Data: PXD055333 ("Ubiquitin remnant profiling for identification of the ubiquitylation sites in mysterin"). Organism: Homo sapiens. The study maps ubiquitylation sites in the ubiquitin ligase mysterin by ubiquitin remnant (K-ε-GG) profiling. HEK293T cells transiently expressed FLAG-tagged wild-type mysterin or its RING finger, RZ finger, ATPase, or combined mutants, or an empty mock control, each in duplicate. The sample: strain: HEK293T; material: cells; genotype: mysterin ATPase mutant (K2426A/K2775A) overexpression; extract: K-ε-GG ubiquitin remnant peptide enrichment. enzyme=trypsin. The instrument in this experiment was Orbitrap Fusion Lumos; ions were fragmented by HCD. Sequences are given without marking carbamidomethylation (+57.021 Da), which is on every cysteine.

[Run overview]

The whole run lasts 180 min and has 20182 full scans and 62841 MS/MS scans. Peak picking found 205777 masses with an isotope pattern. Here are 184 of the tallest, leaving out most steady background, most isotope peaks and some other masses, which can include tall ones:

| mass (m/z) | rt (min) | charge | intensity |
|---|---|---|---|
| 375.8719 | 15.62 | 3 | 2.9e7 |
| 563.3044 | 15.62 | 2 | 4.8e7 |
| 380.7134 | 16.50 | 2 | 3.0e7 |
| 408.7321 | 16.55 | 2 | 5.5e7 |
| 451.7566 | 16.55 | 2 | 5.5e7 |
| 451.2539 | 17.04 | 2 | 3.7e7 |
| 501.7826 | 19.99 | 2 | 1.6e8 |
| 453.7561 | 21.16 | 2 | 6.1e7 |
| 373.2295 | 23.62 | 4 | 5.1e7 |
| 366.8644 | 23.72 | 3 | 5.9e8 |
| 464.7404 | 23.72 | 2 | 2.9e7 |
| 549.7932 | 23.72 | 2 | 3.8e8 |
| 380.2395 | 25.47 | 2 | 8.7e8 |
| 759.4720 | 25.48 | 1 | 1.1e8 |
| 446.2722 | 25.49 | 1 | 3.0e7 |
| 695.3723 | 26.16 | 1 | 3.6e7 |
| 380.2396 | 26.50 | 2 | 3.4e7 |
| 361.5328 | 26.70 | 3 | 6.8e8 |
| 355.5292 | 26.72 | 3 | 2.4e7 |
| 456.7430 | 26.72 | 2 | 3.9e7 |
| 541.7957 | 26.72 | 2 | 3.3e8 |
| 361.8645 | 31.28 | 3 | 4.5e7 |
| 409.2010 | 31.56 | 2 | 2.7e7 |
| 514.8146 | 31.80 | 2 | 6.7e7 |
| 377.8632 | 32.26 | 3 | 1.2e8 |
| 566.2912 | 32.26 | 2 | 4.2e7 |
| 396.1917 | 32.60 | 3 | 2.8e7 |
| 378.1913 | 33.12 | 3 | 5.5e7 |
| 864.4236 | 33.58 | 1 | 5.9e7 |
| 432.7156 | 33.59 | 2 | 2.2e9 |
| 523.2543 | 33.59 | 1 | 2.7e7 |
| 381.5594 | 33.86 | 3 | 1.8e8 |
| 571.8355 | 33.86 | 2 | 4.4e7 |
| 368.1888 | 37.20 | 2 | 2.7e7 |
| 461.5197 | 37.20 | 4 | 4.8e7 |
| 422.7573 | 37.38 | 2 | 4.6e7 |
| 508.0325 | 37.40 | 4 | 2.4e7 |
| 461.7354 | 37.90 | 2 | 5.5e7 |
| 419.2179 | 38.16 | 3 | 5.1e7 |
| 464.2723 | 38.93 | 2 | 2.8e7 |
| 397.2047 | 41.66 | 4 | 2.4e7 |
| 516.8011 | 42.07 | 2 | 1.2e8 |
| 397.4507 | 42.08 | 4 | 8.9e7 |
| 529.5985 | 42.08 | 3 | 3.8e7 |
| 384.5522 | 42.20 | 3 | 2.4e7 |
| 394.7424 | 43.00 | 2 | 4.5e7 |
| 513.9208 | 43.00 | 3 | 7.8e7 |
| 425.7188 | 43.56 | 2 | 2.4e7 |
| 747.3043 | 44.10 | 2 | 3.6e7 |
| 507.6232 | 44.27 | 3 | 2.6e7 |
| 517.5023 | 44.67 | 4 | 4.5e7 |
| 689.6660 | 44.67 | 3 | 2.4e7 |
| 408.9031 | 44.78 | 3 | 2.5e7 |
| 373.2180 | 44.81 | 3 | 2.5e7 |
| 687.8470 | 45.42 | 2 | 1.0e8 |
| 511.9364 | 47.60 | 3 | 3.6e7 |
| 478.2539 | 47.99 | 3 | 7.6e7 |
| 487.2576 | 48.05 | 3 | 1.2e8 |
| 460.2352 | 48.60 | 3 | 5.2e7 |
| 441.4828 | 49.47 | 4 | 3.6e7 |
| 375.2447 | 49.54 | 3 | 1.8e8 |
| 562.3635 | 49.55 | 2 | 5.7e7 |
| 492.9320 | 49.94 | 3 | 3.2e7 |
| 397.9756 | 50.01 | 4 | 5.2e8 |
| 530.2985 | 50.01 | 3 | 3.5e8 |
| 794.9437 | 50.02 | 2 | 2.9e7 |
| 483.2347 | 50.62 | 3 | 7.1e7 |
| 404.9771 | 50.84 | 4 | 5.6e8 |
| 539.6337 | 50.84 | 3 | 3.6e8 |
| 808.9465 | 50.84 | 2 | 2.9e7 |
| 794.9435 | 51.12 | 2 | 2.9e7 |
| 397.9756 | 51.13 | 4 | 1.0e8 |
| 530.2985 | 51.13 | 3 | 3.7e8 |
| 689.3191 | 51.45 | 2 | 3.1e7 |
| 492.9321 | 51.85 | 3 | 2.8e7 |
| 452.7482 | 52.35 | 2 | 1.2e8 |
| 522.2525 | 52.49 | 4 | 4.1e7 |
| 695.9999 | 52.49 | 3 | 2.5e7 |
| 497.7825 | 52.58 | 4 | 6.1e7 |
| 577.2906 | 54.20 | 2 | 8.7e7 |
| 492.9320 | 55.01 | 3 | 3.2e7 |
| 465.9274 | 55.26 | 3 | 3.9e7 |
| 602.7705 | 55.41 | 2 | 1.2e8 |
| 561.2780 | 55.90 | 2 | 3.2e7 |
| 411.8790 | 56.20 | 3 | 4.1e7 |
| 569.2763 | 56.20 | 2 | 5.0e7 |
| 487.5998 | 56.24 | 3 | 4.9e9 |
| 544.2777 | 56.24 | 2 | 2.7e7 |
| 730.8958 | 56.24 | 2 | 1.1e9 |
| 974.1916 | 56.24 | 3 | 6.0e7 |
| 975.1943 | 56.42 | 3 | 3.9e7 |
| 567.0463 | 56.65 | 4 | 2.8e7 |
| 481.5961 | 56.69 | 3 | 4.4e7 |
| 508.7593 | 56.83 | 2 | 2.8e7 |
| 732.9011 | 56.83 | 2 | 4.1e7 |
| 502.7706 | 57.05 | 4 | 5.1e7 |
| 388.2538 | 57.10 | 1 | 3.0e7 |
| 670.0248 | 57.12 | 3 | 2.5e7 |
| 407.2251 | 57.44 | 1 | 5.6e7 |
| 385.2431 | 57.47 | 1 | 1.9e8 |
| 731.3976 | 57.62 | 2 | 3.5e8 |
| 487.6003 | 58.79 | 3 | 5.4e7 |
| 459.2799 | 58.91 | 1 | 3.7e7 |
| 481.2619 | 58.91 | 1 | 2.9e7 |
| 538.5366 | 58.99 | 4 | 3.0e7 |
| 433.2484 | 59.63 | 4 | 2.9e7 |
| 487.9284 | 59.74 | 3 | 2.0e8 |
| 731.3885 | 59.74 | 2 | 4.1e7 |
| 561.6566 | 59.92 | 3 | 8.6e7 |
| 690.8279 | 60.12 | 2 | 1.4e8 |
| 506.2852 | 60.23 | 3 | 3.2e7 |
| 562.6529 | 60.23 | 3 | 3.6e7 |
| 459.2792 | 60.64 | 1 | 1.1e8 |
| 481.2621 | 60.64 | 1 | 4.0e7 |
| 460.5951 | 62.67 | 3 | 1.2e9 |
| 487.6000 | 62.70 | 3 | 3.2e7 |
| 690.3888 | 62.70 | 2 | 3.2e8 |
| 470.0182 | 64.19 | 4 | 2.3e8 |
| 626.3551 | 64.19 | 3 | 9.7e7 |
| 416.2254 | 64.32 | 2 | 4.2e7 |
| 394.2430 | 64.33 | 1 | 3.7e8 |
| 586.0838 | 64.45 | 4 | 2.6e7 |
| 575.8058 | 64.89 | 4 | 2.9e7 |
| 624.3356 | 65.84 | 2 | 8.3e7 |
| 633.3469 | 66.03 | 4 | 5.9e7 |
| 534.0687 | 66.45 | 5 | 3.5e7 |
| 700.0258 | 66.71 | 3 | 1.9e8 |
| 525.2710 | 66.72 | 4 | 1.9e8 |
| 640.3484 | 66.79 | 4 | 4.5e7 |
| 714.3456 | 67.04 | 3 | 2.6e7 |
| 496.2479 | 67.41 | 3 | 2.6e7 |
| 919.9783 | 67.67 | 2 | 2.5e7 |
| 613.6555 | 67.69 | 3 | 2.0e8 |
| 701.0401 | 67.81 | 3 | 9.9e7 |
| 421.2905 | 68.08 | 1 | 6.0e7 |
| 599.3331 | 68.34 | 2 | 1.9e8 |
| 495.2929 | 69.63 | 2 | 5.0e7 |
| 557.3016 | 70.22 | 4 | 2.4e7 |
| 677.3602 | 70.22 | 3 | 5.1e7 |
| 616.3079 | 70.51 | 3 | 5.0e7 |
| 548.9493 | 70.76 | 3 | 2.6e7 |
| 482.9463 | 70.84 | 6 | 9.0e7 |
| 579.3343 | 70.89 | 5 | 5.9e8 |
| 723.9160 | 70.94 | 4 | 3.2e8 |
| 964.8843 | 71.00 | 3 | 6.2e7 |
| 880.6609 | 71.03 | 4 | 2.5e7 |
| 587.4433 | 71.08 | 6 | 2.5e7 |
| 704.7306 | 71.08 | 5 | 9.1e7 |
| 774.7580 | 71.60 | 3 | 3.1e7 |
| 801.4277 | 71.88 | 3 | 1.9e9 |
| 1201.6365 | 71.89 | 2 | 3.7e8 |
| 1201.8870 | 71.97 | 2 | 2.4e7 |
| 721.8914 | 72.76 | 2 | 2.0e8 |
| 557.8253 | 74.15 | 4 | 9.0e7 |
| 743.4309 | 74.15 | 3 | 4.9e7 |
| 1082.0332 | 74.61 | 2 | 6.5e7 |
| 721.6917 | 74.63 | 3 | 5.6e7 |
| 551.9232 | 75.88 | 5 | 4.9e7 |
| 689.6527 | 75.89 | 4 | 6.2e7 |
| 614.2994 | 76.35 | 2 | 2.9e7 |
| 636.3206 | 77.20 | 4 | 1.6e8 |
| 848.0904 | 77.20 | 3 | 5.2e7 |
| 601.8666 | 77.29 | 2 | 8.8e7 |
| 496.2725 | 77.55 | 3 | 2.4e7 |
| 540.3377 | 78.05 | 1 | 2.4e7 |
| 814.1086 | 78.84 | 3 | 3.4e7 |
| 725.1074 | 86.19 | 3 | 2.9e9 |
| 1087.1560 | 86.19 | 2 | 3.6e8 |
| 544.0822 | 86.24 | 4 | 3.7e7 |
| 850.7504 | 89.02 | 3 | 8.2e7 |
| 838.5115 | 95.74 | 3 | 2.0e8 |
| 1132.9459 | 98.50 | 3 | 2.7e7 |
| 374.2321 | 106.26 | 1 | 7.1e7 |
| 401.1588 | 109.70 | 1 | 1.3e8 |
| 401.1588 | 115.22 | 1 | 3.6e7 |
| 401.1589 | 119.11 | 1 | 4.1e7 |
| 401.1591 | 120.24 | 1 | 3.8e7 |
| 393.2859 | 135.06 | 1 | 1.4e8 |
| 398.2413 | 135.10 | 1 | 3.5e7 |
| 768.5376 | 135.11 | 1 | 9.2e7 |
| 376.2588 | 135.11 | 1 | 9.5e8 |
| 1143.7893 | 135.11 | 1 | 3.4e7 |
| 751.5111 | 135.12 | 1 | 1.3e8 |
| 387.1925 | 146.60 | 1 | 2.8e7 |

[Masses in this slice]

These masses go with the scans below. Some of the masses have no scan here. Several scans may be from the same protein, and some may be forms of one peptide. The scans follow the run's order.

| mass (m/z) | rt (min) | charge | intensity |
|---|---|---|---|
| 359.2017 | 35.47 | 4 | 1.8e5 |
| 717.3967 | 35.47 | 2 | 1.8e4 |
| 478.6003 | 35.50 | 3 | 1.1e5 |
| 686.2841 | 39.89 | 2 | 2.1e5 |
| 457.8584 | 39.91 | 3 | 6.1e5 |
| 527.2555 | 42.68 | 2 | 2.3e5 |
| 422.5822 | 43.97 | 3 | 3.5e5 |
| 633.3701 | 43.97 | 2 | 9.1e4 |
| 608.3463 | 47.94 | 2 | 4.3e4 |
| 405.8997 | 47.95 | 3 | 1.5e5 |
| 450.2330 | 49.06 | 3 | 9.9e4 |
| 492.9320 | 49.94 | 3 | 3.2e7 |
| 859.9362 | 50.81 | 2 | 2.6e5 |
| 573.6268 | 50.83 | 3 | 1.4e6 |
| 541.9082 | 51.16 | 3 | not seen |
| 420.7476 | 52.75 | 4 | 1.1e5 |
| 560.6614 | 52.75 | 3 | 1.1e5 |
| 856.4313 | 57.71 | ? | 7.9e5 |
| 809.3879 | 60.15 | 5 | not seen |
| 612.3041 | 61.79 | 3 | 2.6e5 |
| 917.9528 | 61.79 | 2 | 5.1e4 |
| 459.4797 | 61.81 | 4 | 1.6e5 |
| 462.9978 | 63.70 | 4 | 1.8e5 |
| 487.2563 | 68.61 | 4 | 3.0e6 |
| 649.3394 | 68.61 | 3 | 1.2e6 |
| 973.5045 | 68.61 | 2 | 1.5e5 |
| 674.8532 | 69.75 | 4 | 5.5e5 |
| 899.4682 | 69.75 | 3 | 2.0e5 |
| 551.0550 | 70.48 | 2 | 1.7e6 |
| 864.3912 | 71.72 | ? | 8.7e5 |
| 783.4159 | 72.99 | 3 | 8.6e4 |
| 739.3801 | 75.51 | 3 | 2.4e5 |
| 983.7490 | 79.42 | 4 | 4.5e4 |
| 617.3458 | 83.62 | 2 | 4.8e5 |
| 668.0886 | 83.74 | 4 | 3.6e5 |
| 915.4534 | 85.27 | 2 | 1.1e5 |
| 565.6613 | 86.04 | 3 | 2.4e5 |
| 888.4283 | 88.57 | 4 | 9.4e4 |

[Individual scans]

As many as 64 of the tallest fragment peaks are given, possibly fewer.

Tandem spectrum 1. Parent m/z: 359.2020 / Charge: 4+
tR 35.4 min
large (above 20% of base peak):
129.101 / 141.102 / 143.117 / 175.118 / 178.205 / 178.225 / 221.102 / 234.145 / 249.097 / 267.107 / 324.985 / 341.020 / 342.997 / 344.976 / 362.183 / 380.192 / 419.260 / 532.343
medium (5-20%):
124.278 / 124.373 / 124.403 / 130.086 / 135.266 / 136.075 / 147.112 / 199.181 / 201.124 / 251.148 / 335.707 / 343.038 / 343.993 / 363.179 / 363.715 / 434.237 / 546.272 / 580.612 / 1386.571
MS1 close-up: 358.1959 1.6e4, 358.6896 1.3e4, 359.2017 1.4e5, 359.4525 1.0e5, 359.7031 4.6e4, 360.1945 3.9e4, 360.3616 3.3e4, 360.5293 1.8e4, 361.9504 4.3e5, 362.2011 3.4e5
Ranked matches:
* EHLLTNHLK[+114.0429]SK (very strong)
Protein: RNA-binding protein RO60 (RO60, P10155)
Peaks accounted for:
- 249.10: b2-H2O
- 267.11: b2
- 380.19: b3
- 362.18: b3-H2O
- 129.10: y1-H2O
- 234.15: y2
- 147.11: y1
- 363.72: y5++
- 130.09: y1-NH3

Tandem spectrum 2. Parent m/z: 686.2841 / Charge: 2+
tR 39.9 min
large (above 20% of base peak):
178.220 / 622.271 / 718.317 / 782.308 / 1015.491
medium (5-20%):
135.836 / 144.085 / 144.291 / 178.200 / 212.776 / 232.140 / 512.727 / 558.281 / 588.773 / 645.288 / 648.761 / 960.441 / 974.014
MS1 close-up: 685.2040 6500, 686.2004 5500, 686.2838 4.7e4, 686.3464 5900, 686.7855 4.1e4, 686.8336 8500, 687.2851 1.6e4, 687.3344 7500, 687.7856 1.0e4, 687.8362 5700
Ranked matches:
* ESMK[+114.0429]CGM[+15.9949]WGR (strong)
Protein: RNA-binding protein RO60 (RO60, P10155)
Peaks accounted for:
- 782.31: y6
- 622.27: y5
- 512.73: y7++
- 232.14: y2
- 558.28: y5-CH4SO
- 960.44: y7-CH4SO

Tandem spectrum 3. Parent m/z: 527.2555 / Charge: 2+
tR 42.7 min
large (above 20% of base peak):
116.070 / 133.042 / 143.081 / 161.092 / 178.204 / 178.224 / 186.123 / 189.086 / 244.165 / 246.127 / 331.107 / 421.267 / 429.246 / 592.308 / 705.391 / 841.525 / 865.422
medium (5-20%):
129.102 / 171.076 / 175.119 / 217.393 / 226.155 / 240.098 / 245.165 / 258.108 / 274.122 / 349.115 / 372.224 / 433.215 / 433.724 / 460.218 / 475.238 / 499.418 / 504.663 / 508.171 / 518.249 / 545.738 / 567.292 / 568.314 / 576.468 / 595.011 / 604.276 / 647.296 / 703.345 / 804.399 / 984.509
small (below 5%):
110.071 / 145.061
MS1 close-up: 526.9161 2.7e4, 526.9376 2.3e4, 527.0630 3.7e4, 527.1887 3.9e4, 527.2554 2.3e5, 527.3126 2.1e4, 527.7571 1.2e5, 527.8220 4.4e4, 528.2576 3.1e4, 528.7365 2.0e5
Ranked matches:
* STCIYGGAPK (very strong)
Protein: Probable ATP-dependent RNA helicase DDX5 (DDX5, P17844) (or a close relative)
Peaks accounted for:
- 592.31: y6
- 244.17: y2
- 865.42: y8
- 705.39: y7
- 133.04: immonium C(cam)
- 246.13: int CI-CO
- 429.25: y5
- 331.11: b3-H2O
- 161.09: a2
- 189.09: b2
- 274.12: int CI
- 226.16: y2-H2O
- 349.12: b3
- 518.25: precursor-H2O++
- 433.22: y8++
- 129.10: y1-H2O
- 171.08: b2-H2O
- 372.22: y4

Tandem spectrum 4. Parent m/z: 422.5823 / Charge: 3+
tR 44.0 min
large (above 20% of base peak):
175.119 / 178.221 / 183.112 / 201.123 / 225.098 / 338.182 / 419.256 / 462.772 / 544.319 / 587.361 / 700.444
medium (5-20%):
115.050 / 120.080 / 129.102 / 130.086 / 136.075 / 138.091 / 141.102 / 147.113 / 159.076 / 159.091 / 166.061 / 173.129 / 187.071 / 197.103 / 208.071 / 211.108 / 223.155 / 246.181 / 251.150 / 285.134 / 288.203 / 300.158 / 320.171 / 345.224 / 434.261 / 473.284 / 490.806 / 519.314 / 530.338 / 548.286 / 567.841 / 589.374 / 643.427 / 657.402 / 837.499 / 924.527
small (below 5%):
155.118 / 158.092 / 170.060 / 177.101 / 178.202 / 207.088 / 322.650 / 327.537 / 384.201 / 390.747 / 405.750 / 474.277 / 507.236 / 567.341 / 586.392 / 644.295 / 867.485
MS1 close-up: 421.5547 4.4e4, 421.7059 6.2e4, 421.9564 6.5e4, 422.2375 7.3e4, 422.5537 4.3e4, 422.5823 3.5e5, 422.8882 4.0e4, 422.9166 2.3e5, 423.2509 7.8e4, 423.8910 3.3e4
Ranked matches:
* EVISHIGK[+114.0429]LR (very strong)
Protein: Syntaxin-18 (STX18, Q9P2W9)
Peaks accounted for:
- 587.36: y4
- 700.44: y5
- 225.10: int SH
- 462.77: y7++
- 419.26: y6++
- 201.12: a2
- 338.18: int ISH
- 175.12: y1
- 530.34: y3
- 519.31: y8++
- 223.16: int HI-CO
- 320.17: int ISH-H2O
- 288.20: y2
- 197.10: int SH-CO
- 924.53: y7
- 837.50: y6
- 251.15: int HI
- 211.11: b2-H2O
- 548.29: b5-H2O
- 158.09: y1-NH3
- 207.09: int SH-H2O

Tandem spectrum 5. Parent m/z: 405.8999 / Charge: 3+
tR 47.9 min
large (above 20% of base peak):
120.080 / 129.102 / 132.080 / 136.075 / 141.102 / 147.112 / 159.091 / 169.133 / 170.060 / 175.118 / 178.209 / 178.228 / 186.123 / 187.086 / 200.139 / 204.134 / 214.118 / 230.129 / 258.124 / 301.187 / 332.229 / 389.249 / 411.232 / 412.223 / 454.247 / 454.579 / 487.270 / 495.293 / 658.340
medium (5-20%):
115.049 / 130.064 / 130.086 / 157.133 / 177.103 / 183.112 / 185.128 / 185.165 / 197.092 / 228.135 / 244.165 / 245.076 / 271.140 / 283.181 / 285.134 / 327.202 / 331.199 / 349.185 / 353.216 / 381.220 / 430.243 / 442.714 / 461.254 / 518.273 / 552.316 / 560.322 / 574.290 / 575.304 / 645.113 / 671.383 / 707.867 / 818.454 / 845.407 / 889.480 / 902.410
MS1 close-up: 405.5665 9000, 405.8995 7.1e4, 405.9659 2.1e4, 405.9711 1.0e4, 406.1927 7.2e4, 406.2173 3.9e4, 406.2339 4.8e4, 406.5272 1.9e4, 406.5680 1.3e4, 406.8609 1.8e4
Ranked matches:
* VNLAFK[+114.0429]QPGK (very strong)
Protein: Vacuolar protein sorting-associated protein 26A (VPS26A, O75436)
Peaks accounted for:
- 301.19: y3
- 120.08: immonium F
- 214.12: b2
- 129.10: y1-H2O
- 204.13: y2
- 147.11: y1
- 412.22: y4-NH3
- 186.12: a2
- 411.23: y4-H2O
- 461.25: int AFK[+114.0429]
- 130.09: y1-NH3
- 889.48: y7
- 197.09: b2-NH3
- 518.27: int FK[+114.0429]Q
- 327.20: b3
- 818.45: y6
- 671.38: y5

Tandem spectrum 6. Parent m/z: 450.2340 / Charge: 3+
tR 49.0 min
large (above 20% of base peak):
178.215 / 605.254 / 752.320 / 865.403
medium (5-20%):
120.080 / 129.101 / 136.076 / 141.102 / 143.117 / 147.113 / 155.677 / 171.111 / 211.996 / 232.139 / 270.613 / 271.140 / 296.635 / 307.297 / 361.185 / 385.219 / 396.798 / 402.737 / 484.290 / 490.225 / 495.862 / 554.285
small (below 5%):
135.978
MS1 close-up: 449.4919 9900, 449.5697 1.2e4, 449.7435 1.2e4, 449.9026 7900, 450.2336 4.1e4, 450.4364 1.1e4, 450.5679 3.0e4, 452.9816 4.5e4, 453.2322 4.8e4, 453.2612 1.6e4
Ranked matches:
* VAAK[+114.0429]LFDEEGR (very strong)
Protein: Ubinuclein-2 (UBN2, Q6ZU65)
Peaks accounted for:
- 752.32: y6
- 865.40: y7
- 605.25: y5
- 120.08: immonium F
- 490.23: y4
- 143.12: a2
- 171.11: b2
- 232.14: y2
- 554.29: y8++
- 385.22: int AAK[+114.0429]
- 484.29: b4
- 361.19: y3

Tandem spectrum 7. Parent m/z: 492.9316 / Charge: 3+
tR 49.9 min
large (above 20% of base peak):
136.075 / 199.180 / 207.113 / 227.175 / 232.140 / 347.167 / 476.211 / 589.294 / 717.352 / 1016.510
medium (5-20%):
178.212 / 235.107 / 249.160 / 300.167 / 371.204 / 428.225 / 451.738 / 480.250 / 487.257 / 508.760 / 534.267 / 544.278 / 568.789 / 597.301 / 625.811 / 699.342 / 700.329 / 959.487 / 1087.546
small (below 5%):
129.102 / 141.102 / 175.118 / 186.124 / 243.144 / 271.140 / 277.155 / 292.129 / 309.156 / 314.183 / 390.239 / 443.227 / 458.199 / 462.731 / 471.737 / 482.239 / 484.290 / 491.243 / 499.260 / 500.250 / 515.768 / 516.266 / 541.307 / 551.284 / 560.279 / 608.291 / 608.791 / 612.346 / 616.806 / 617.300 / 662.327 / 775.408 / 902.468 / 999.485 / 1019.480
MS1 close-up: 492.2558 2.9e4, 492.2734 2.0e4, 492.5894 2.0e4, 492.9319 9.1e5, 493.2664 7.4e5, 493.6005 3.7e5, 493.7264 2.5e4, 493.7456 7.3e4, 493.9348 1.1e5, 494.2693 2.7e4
Ranked matches: no reliable match

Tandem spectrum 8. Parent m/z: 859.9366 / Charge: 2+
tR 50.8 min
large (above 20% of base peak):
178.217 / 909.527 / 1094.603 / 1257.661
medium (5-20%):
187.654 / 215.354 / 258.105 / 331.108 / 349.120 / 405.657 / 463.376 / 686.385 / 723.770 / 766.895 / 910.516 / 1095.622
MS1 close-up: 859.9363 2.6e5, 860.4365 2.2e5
Against scan 3, this peptide measures about 665.36 Da heavier. Shared peaks include scan 3's b3. Moved by the same mass: that scan's y2 to 909.53 (y7 here), y5 to 1094.60 (y10 here), y6 to 1257.66 (y11 here).
Ranked matches:
* STCIYGGAPK[+114.0429]GPQIR (strong)
Protein: Probable ATP-dependent RNA helicase DDX5 (DDX5, P17844) (or a close relative)
Peaks accounted for:
- 1257.66: y11
- 1094.60: y10
- 909.53: y7
- 331.11: b3-H2O
- 349.12: b3

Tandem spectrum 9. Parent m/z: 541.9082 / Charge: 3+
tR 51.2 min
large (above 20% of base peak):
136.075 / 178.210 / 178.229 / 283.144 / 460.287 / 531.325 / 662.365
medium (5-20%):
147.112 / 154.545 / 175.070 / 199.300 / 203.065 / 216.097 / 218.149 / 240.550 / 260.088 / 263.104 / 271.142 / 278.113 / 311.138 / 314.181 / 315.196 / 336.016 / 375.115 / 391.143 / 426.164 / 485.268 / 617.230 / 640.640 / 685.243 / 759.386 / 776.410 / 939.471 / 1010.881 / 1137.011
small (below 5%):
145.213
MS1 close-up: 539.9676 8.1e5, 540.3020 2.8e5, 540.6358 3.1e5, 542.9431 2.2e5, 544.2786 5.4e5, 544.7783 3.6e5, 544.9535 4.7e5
Ranked matches:
* YFDSGDYNMAK[+114.0429]AK (very strong)
Protein: Alpha-endosulfine (ENSA, O43768) (or a close relative)
Peaks accounted for:
- 136.08: immonium Y
- 531.33: y4
- 283.14: a2
- 460.29: y3
- 662.37: y5
- 218.15: y2
- 776.41: y6
- 685.24: b6
- 375.12: int DSGD
- 311.14: b2
- 314.18: int AK[+114.0429]
- 260.09: int DSG
- 759.39: y6-NH3
- 263.10: int FD
- 147.11: y1
- 278.11: int YN
- 426.16: b3
- 939.47: y7
- 203.07: int DS
- 175.07: int DS-CO

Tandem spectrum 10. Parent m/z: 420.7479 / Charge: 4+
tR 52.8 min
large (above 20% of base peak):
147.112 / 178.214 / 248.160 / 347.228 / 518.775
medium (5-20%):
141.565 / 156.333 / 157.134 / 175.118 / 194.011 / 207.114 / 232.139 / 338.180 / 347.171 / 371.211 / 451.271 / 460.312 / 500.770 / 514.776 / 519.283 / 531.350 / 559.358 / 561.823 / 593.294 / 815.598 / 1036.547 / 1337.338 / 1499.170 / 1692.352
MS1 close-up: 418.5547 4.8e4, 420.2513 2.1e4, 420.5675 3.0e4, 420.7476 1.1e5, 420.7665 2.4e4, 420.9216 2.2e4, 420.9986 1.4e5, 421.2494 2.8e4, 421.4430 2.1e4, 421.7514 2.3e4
Ranked matches:
* LSHLKPSSEGLAIVTK (very strong)
Protein: RNA-binding protein RO60 (RO60, P10155)
Peaks accounted for:
- 347.23: y3
- 248.16: y2
- 147.11: y1
- 518.78: b10++
- 460.31: y4
- 338.18: b3
- 531.35: y5
- 1036.55: b10
- 451.27: b4

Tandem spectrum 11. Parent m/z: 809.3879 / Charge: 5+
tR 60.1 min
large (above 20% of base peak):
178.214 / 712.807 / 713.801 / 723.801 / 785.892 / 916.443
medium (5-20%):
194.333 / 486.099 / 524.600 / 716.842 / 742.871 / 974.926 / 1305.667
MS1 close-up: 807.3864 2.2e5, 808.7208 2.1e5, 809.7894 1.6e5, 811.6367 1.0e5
Ranked matches: unknown

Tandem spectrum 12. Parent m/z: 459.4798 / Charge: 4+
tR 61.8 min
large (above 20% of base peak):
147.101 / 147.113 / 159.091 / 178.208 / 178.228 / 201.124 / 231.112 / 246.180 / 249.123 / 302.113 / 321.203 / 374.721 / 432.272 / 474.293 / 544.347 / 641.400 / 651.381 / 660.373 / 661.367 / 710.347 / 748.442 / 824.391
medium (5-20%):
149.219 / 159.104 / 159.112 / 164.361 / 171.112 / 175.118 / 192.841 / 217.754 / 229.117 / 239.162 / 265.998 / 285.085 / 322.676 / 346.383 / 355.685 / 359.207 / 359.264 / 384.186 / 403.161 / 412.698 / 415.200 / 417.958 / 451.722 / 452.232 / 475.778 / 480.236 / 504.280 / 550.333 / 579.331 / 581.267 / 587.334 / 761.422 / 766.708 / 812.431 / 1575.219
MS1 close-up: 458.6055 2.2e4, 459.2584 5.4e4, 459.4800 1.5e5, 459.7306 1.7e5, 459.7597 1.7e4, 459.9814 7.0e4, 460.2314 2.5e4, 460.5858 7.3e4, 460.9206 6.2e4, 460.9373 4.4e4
Ranked matches:
* K[+114.0429]THIDDYSTWDIVK (very strong)
Protein: Palmitoyltransferase ZDHHC17 (ZDHHC17, Q8IUH5)
Peaks accounted for:
- 474.29: y4
- 660.37: y5
- 159.09: immonium W
- 824.39: b6
- 246.18: y2
- 147.11: y1
- 761.42: y6
- 412.70: b6++
- 415.20: int WDI
- 403.16: int TWD
- 359.26: y3

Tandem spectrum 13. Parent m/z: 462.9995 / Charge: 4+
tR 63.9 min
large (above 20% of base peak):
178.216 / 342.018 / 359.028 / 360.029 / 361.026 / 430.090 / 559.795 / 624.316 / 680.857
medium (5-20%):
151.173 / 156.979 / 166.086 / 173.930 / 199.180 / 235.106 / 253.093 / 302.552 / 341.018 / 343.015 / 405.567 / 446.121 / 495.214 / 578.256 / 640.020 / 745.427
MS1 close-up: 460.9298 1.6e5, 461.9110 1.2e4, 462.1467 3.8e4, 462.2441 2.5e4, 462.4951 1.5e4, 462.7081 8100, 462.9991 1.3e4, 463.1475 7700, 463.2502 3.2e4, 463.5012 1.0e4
Ranked matches:
* LIDFLECGK[+114.0429]TNLRR (weak)
Protein: Probable ATP-dependent RNA helicase DDX5 (DDX5, P17844), if the peptide is right
Peaks accounted for:
- 559.80: y8++
- 624.32: y9++
- 680.86: y10++
- 199.18: a2

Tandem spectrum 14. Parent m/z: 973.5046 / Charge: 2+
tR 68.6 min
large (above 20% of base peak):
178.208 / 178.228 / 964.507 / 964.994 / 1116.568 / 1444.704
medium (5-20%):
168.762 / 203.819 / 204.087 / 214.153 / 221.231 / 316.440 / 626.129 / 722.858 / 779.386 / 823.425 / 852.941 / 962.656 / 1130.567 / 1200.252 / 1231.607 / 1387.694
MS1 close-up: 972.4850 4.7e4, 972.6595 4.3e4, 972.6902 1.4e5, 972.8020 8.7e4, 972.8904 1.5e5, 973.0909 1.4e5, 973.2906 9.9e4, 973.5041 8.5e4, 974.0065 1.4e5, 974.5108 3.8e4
Ranked matches:
* QIFLGGVDK[+114.0429]HTQFWR (strong)
Protein: ADP/ATP translocase 3 (SLC25A6, P12236)
Peaks accounted for:
- 964.99: precursor-NH3++
- 1444.70: y11
- 964.51: precursor-H2O++
- 1116.57: y7
- 1231.61: y8
- 779.39: y12++
- 1387.69: y10
- 214.15: a2
- 722.86: y11++
- 852.94: y13++

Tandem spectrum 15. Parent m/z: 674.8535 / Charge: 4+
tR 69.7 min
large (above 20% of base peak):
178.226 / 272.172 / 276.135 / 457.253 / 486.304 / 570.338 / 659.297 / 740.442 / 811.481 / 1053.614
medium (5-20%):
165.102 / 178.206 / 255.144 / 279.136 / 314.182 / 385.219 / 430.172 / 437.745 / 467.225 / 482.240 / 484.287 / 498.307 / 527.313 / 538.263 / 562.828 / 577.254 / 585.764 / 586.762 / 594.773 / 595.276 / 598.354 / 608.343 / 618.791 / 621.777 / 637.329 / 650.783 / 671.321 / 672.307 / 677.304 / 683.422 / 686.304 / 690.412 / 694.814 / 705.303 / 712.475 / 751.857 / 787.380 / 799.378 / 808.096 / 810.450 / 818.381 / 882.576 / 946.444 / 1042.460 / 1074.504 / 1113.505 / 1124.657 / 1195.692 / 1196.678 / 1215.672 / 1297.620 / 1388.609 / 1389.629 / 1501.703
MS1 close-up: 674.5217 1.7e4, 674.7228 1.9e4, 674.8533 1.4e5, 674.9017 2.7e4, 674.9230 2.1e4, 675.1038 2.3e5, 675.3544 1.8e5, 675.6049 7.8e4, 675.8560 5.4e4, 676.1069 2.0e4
Ranked matches:
* FQEYHIQQNEALAAK[+114.0429]AGLLGQPR (very strong)
Protein: Mitochondrial import inner membrane translocase subunit Tim9 (TIMM9, Q9Y5J7)
Peaks accounted for:
- 740.44: y7
- 811.48: y8
- 570.34: y5
- 457.25: y4
- 272.17: y2
- 659.30: b10++
- 276.14: b2
- 1053.61: y9
- 683.42: y6
- 1124.66: y10
- 694.81: b11++
- 946.44: b7
- 686.30: b11-NH3++
- 385.22: int AAK[+114.0429]
- 314.18: int AK[+114.0429]
- 1074.50: b8
- 1195.69: y11
- 650.78: b10-NH3++
- 1388.61: b11
- 562.83: y10++
- 527.31: y9++
- 595.28: b9++ 13C
- 677.30: a5
- 818.38: b6
- 498.31: int LAAK[+114.0429]
- 484.29: int K[+114.0429]AGL
- 594.77: b9++
- 255.14: y2-NH3
- 598.35: y11++
- 705.30: b5
- 430.17: int EYH
- 690.41: y13++
- 585.76: b9-H2O++
- 1501.70: b12

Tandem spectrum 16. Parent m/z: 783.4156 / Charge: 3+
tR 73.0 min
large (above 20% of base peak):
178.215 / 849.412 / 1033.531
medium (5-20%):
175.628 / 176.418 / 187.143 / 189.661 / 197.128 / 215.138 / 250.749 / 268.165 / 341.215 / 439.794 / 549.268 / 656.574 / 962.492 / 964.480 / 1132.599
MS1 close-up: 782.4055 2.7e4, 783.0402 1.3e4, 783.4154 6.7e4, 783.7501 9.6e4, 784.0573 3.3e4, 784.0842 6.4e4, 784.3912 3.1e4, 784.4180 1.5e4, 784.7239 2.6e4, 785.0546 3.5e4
Ranked matches:
* LTAMTLK[+114.0429]TNQVAIAQTLECK (strong)
Protein: Nocturnin (NOCT, Q9UK39)
Peaks accounted for:
- 1033.53: y9
- 849.41: y7
- 962.49: y8
- 549.27: y4
- 215.14: b2
- 1132.60: y10
- 187.14: a2
- 268.17: b3-H2O
- 197.13: b2-H2O

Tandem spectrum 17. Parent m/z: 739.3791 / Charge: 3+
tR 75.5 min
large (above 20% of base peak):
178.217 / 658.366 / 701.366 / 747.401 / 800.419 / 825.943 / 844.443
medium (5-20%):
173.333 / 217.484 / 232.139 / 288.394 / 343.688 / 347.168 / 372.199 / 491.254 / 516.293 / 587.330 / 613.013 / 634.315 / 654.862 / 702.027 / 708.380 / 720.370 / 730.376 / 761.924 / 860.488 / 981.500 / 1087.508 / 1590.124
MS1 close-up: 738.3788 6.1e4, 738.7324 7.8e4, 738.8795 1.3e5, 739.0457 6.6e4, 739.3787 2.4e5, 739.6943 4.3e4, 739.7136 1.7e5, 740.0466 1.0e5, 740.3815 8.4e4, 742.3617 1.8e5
Ranked matches:
* [-17.0265]-QPDK[+114.0429]ENVTLLHWAAINNR (strong)
Protein: Palmitoyltransferase ZDHHC17 (ZDHHC17, Q8IUH5)
Peaks accounted for:
- 844.44: y7
- 658.37: y6
- 825.94: y14++
- 491.25: y8++
- 587.33: y5
- 981.50: y8
- 654.86: y11++
- 516.29: y4

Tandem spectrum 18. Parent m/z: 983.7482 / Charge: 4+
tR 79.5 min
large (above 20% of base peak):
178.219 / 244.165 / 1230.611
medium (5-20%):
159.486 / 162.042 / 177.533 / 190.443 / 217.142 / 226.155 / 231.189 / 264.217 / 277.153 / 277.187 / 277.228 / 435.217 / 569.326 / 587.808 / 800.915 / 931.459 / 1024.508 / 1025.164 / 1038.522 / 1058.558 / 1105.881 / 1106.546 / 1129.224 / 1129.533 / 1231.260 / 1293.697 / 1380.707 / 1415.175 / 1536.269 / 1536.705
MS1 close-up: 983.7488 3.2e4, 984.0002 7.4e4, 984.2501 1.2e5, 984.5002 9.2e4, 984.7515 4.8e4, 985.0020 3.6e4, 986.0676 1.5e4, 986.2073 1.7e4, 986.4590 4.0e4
Ranked matches:
* LYSALAK[+114.0429]TLNSSAASQHPEYLVSPDPEHLEPIDPK (weak)
Protein: Nocturnin (NOCT, Q9UK39), if the peptide is right
Peaks accounted for:
- 244.17: y2
- 1024.51: y28+++
- 1536.27: y28++
- 277.15: b2
- 1106.55: y19++
- 587.81: y10++
- 569.33: y5
- 435.22: b4
- 226.16: y2-H2O

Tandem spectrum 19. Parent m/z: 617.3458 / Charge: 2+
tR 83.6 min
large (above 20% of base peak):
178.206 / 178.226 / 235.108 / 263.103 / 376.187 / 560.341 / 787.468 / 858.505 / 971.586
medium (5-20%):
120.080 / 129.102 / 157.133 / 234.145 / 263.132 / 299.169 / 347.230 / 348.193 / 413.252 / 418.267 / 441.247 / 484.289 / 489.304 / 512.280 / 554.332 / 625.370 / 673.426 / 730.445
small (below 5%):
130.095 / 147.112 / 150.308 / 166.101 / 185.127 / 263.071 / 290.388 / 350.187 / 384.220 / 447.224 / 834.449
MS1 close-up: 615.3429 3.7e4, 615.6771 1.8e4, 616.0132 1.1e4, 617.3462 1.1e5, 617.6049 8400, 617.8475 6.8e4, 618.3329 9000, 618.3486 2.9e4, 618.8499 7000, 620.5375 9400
Ranked matches:
* DFLAGGIAAAISK (very strong)
Protein: ADP/ATP translocase 3 (SLC25A6, P12236)
Peaks accounted for:
- 787.47: y9
- 263.10: b2
- 235.11: a2
- 858.51: y10
- 376.19: b3
- 971.59: y11
- 560.34: y6
- 730.45: y8
- 120.08: immonium F
- 418.27: y4
- 489.30: y5
- 234.15: y2
- 347.23: y3
- 157.13: int LA-CO
- 129.10: y1-H2O
- 673.43: y7
- 299.17: int LAGG
- 348.19: a3
- 185.13: int LA
- 447.22: b4
- 147.11: y1

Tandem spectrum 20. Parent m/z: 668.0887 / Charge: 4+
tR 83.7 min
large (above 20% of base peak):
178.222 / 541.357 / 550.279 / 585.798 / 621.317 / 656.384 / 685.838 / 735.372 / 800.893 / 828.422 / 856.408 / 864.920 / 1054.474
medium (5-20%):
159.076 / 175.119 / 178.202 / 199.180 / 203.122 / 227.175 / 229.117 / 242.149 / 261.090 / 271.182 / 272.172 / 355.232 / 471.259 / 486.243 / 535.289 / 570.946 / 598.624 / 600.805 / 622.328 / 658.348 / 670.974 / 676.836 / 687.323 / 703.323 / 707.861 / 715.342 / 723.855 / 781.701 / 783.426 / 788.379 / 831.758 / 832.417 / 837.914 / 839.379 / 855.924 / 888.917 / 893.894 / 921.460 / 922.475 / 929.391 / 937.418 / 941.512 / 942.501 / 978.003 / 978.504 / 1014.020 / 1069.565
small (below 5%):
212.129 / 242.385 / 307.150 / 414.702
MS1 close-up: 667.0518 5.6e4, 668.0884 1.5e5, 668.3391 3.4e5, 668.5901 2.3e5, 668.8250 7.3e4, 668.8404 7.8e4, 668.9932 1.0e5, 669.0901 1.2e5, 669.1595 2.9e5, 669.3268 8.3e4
Ranked matches:
* SAQDK[+114.0429]ALLQMVEAAGAAEDDPLRR (very strong)
Protein: Anion exchange protein 2 (SLC4A2, P04920)
Peaks accounted for:
- 735.37: y14++
- 685.84: y13++
- 621.32: y12++
- 541.36: y4
- 800.89: y15++
- 864.92: y16++
- 585.80: y11++
- 828.42: b7
- 550.28: y10++
- 856.41: y16-NH3++
- 656.38: y5
- 921.46: y17++
- 941.51: b8
- 676.84: y13-H2O++
- 242.15: int LQ
- 1069.57: b9
- 715.34: b6
- 978.50: y18++ 13C
- 199.18: int LL-CO
- 271.18: y4++
- 175.12: y1
- 600.81: b10++
- 471.26: b8++
- 159.08: b2
- 978.00: y18++
- 832.42: b23+++
- 855.92: y16-H2O++
- 229.12: int VE
- 227.18: int LL
- 535.29: b9++
- 355.23: int LLQ

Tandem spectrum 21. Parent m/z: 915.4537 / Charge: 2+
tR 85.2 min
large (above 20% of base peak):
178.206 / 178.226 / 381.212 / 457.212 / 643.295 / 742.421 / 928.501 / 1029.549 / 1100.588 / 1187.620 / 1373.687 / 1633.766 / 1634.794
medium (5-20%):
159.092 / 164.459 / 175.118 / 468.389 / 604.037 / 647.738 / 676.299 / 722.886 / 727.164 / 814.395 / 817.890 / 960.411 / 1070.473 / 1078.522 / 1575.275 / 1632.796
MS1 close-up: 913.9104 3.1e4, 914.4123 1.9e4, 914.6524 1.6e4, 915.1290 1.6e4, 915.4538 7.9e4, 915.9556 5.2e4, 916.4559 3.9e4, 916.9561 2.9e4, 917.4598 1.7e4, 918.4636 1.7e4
Ranked matches:
* [-17.0265]-QTLMWSATWPK[+114.0429]EVR (very strong)
Protein: Probable ATP-dependent RNA helicase DDX5 (DDX5, P17844) (or a close relative)
Peaks accounted for:
- 1187.62: y9
- 742.42: y5
- 1029.55: y7
- 1373.69: y10
- 1100.59: y8
- 457.21: b4
- 643.30: b5
- 928.50: y6
- 159.09: immonium W
- 1070.47: b9-H2O
- 175.12: y1

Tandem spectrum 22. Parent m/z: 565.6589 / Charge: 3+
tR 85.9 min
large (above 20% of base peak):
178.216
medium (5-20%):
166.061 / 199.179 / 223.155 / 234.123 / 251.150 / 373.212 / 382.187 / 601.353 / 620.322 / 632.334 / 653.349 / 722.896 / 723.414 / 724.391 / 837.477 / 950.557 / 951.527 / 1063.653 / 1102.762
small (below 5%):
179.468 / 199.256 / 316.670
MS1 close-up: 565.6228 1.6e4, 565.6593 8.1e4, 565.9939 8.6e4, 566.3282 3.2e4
Ranked matches:
* IHPFHILIALETYK (strong)
Protein: RNA-binding protein RO60 (RO60, P10155)
Peaks accounted for:
- 251.15: b2
- 837.48: y7
- 950.56: y8
- 373.21: b6++
- 382.19: int HPF
- 632.33: b5
- 223.16: a2
- 1063.65: y9
- 724.39: y6
- 653.35: y5
- 316.67: b5++

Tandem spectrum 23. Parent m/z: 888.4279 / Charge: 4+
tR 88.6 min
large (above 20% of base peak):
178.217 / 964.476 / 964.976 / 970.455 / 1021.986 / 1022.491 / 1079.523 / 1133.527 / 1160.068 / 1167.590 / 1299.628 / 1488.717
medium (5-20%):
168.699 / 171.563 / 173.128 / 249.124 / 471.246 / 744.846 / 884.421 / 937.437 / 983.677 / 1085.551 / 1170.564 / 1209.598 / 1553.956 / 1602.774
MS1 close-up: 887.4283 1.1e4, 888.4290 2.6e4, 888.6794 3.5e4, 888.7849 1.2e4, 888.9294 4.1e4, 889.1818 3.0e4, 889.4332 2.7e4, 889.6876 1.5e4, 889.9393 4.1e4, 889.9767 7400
Ranked matches: no reliable match

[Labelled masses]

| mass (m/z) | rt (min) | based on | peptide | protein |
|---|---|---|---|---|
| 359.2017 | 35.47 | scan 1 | EHLLTNHLK[+114.0429]SK | RO60 |
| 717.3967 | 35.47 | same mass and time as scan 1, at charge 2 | EHLLTNHLK[+114.0429]SK | RO60 |
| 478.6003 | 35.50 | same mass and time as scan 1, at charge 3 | EHLLTNHLK[+114.0429]SK | RO60 |
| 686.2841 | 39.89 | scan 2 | ESMK[+114.0429]CGM[+15.9949]WGR | RO60 |
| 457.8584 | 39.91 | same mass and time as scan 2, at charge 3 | ESMK[+114.0429]CGM[+15.9949]WGR | RO60 |
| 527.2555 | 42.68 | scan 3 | STCIYGGAPK | DDX5 (or a close relative) |
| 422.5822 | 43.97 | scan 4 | EVISHIGK[+114.0429]LR | STX18 |
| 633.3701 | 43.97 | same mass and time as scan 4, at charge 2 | EVISHIGK[+114.0429]LR | STX18 |
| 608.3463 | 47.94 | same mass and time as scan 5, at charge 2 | VNLAFK[+114.0429]QPGK | VPS26A |
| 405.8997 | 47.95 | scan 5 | VNLAFK[+114.0429]QPGK | VPS26A |
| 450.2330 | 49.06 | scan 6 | VAAK[+114.0429]LFDEEGR | UBN2 |
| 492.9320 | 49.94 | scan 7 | unknown | - |
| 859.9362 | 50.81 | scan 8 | STCIYGGAPK[+114.0429]GPQIR | DDX5 (or a close relative) |
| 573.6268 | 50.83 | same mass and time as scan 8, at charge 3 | STCIYGGAPK[+114.0429]GPQIR | DDX5 (or a close relative) |
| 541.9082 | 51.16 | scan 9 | YFDSGDYNMAK[+114.0429]AK | ENSA (or a close relative) |
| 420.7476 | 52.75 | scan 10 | LSHLKPSSEGLAIVTK | RO60 |
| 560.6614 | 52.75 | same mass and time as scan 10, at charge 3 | LSHLKPSSEGLAIVTK | RO60 |
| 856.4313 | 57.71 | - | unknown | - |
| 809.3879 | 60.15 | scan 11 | unknown | - |
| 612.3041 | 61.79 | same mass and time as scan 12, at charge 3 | K[+114.0429]THIDDYSTWDIVK | ZDHHC17 |
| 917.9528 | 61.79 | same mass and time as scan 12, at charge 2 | K[+114.0429]THIDDYSTWDIVK | ZDHHC17 |
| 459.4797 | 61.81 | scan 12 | K[+114.0429]THIDDYSTWDIVK | ZDHHC17 |
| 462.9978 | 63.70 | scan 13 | LIDFLECGK[+114.0429]TNLRR (uncertain) | DDX5, if the peptide is right |
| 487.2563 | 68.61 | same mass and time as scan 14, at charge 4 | QIFLGGVDK[+114.0429]HTQFWR | SLC25A6 |
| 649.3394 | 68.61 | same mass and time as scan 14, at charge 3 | QIFLGGVDK[+114.0429]HTQFWR | SLC25A6 |
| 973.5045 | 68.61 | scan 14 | QIFLGGVDK[+114.0429]HTQFWR | SLC25A6 |
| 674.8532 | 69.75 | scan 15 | FQEYHIQQNEALAAK[+114.0429]AGLLGQPR | TIMM9 |
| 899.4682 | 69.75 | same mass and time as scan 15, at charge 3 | FQEYHIQQNEALAAK[+114.0429]AGLLGQPR | TIMM9 |
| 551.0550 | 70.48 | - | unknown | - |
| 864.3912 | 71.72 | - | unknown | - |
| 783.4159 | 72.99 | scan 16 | LTAMTLK[+114.0429]TNQVAIAQTLECK | NOCT |
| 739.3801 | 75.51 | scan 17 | [-17.0265]-QPDK[+114.0429]ENVTLLHWAAINNR | ZDHHC17 |
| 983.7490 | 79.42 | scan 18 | LYSALAK[+114.0429]TLNSSAASQHPEYLVSPDPEHLEPIDPK (uncertain) | NOCT, if the peptide is right |
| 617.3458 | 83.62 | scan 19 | DFLAGGIAAAISK | SLC25A6 |
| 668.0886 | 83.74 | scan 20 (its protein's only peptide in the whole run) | SAQDK[+114.0429]ALLQMVEAAGAAEDDPLRR | SLC4A2 (rests on one peptide) |
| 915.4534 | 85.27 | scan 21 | [-17.0265]-QTLMWSATWPK[+114.0429]EVR | DDX5 (or a close relative) |
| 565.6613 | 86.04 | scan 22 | IHPFHILIALETYK | RO60 |
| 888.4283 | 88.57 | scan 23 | unknown | - |

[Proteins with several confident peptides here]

- Scans 1, 2, 10 and 22: 4 peptides of RNA-binding protein RO60 (RO60, P10155). These scans cover residues 137-146, 185-200, 256-266 and 319-332 of its 538 residues.
- Scans 3, 8 and 21: 3 peptides of Probable ATP-dependent RNA helicase DDX5 (DDX5, P17844). These scans cover residues 198-212 and 274-287 of its 614 residues. Each could also come from a close relative. Scan 13 may belong here too.
- Scans 12 and 17: 2 peptides of Palmitoyltransferase ZDHHC17 (ZDHHC17, Q8IUH5). These scans cover residues 50-63 and 85-102 of its 632 residues.
- Scans 14 and 19: 2 peptides of ADP/ATP translocase 3 (SLC25A6, P12236). These scans cover residues 11-23 and 97-111 of its 298 residues.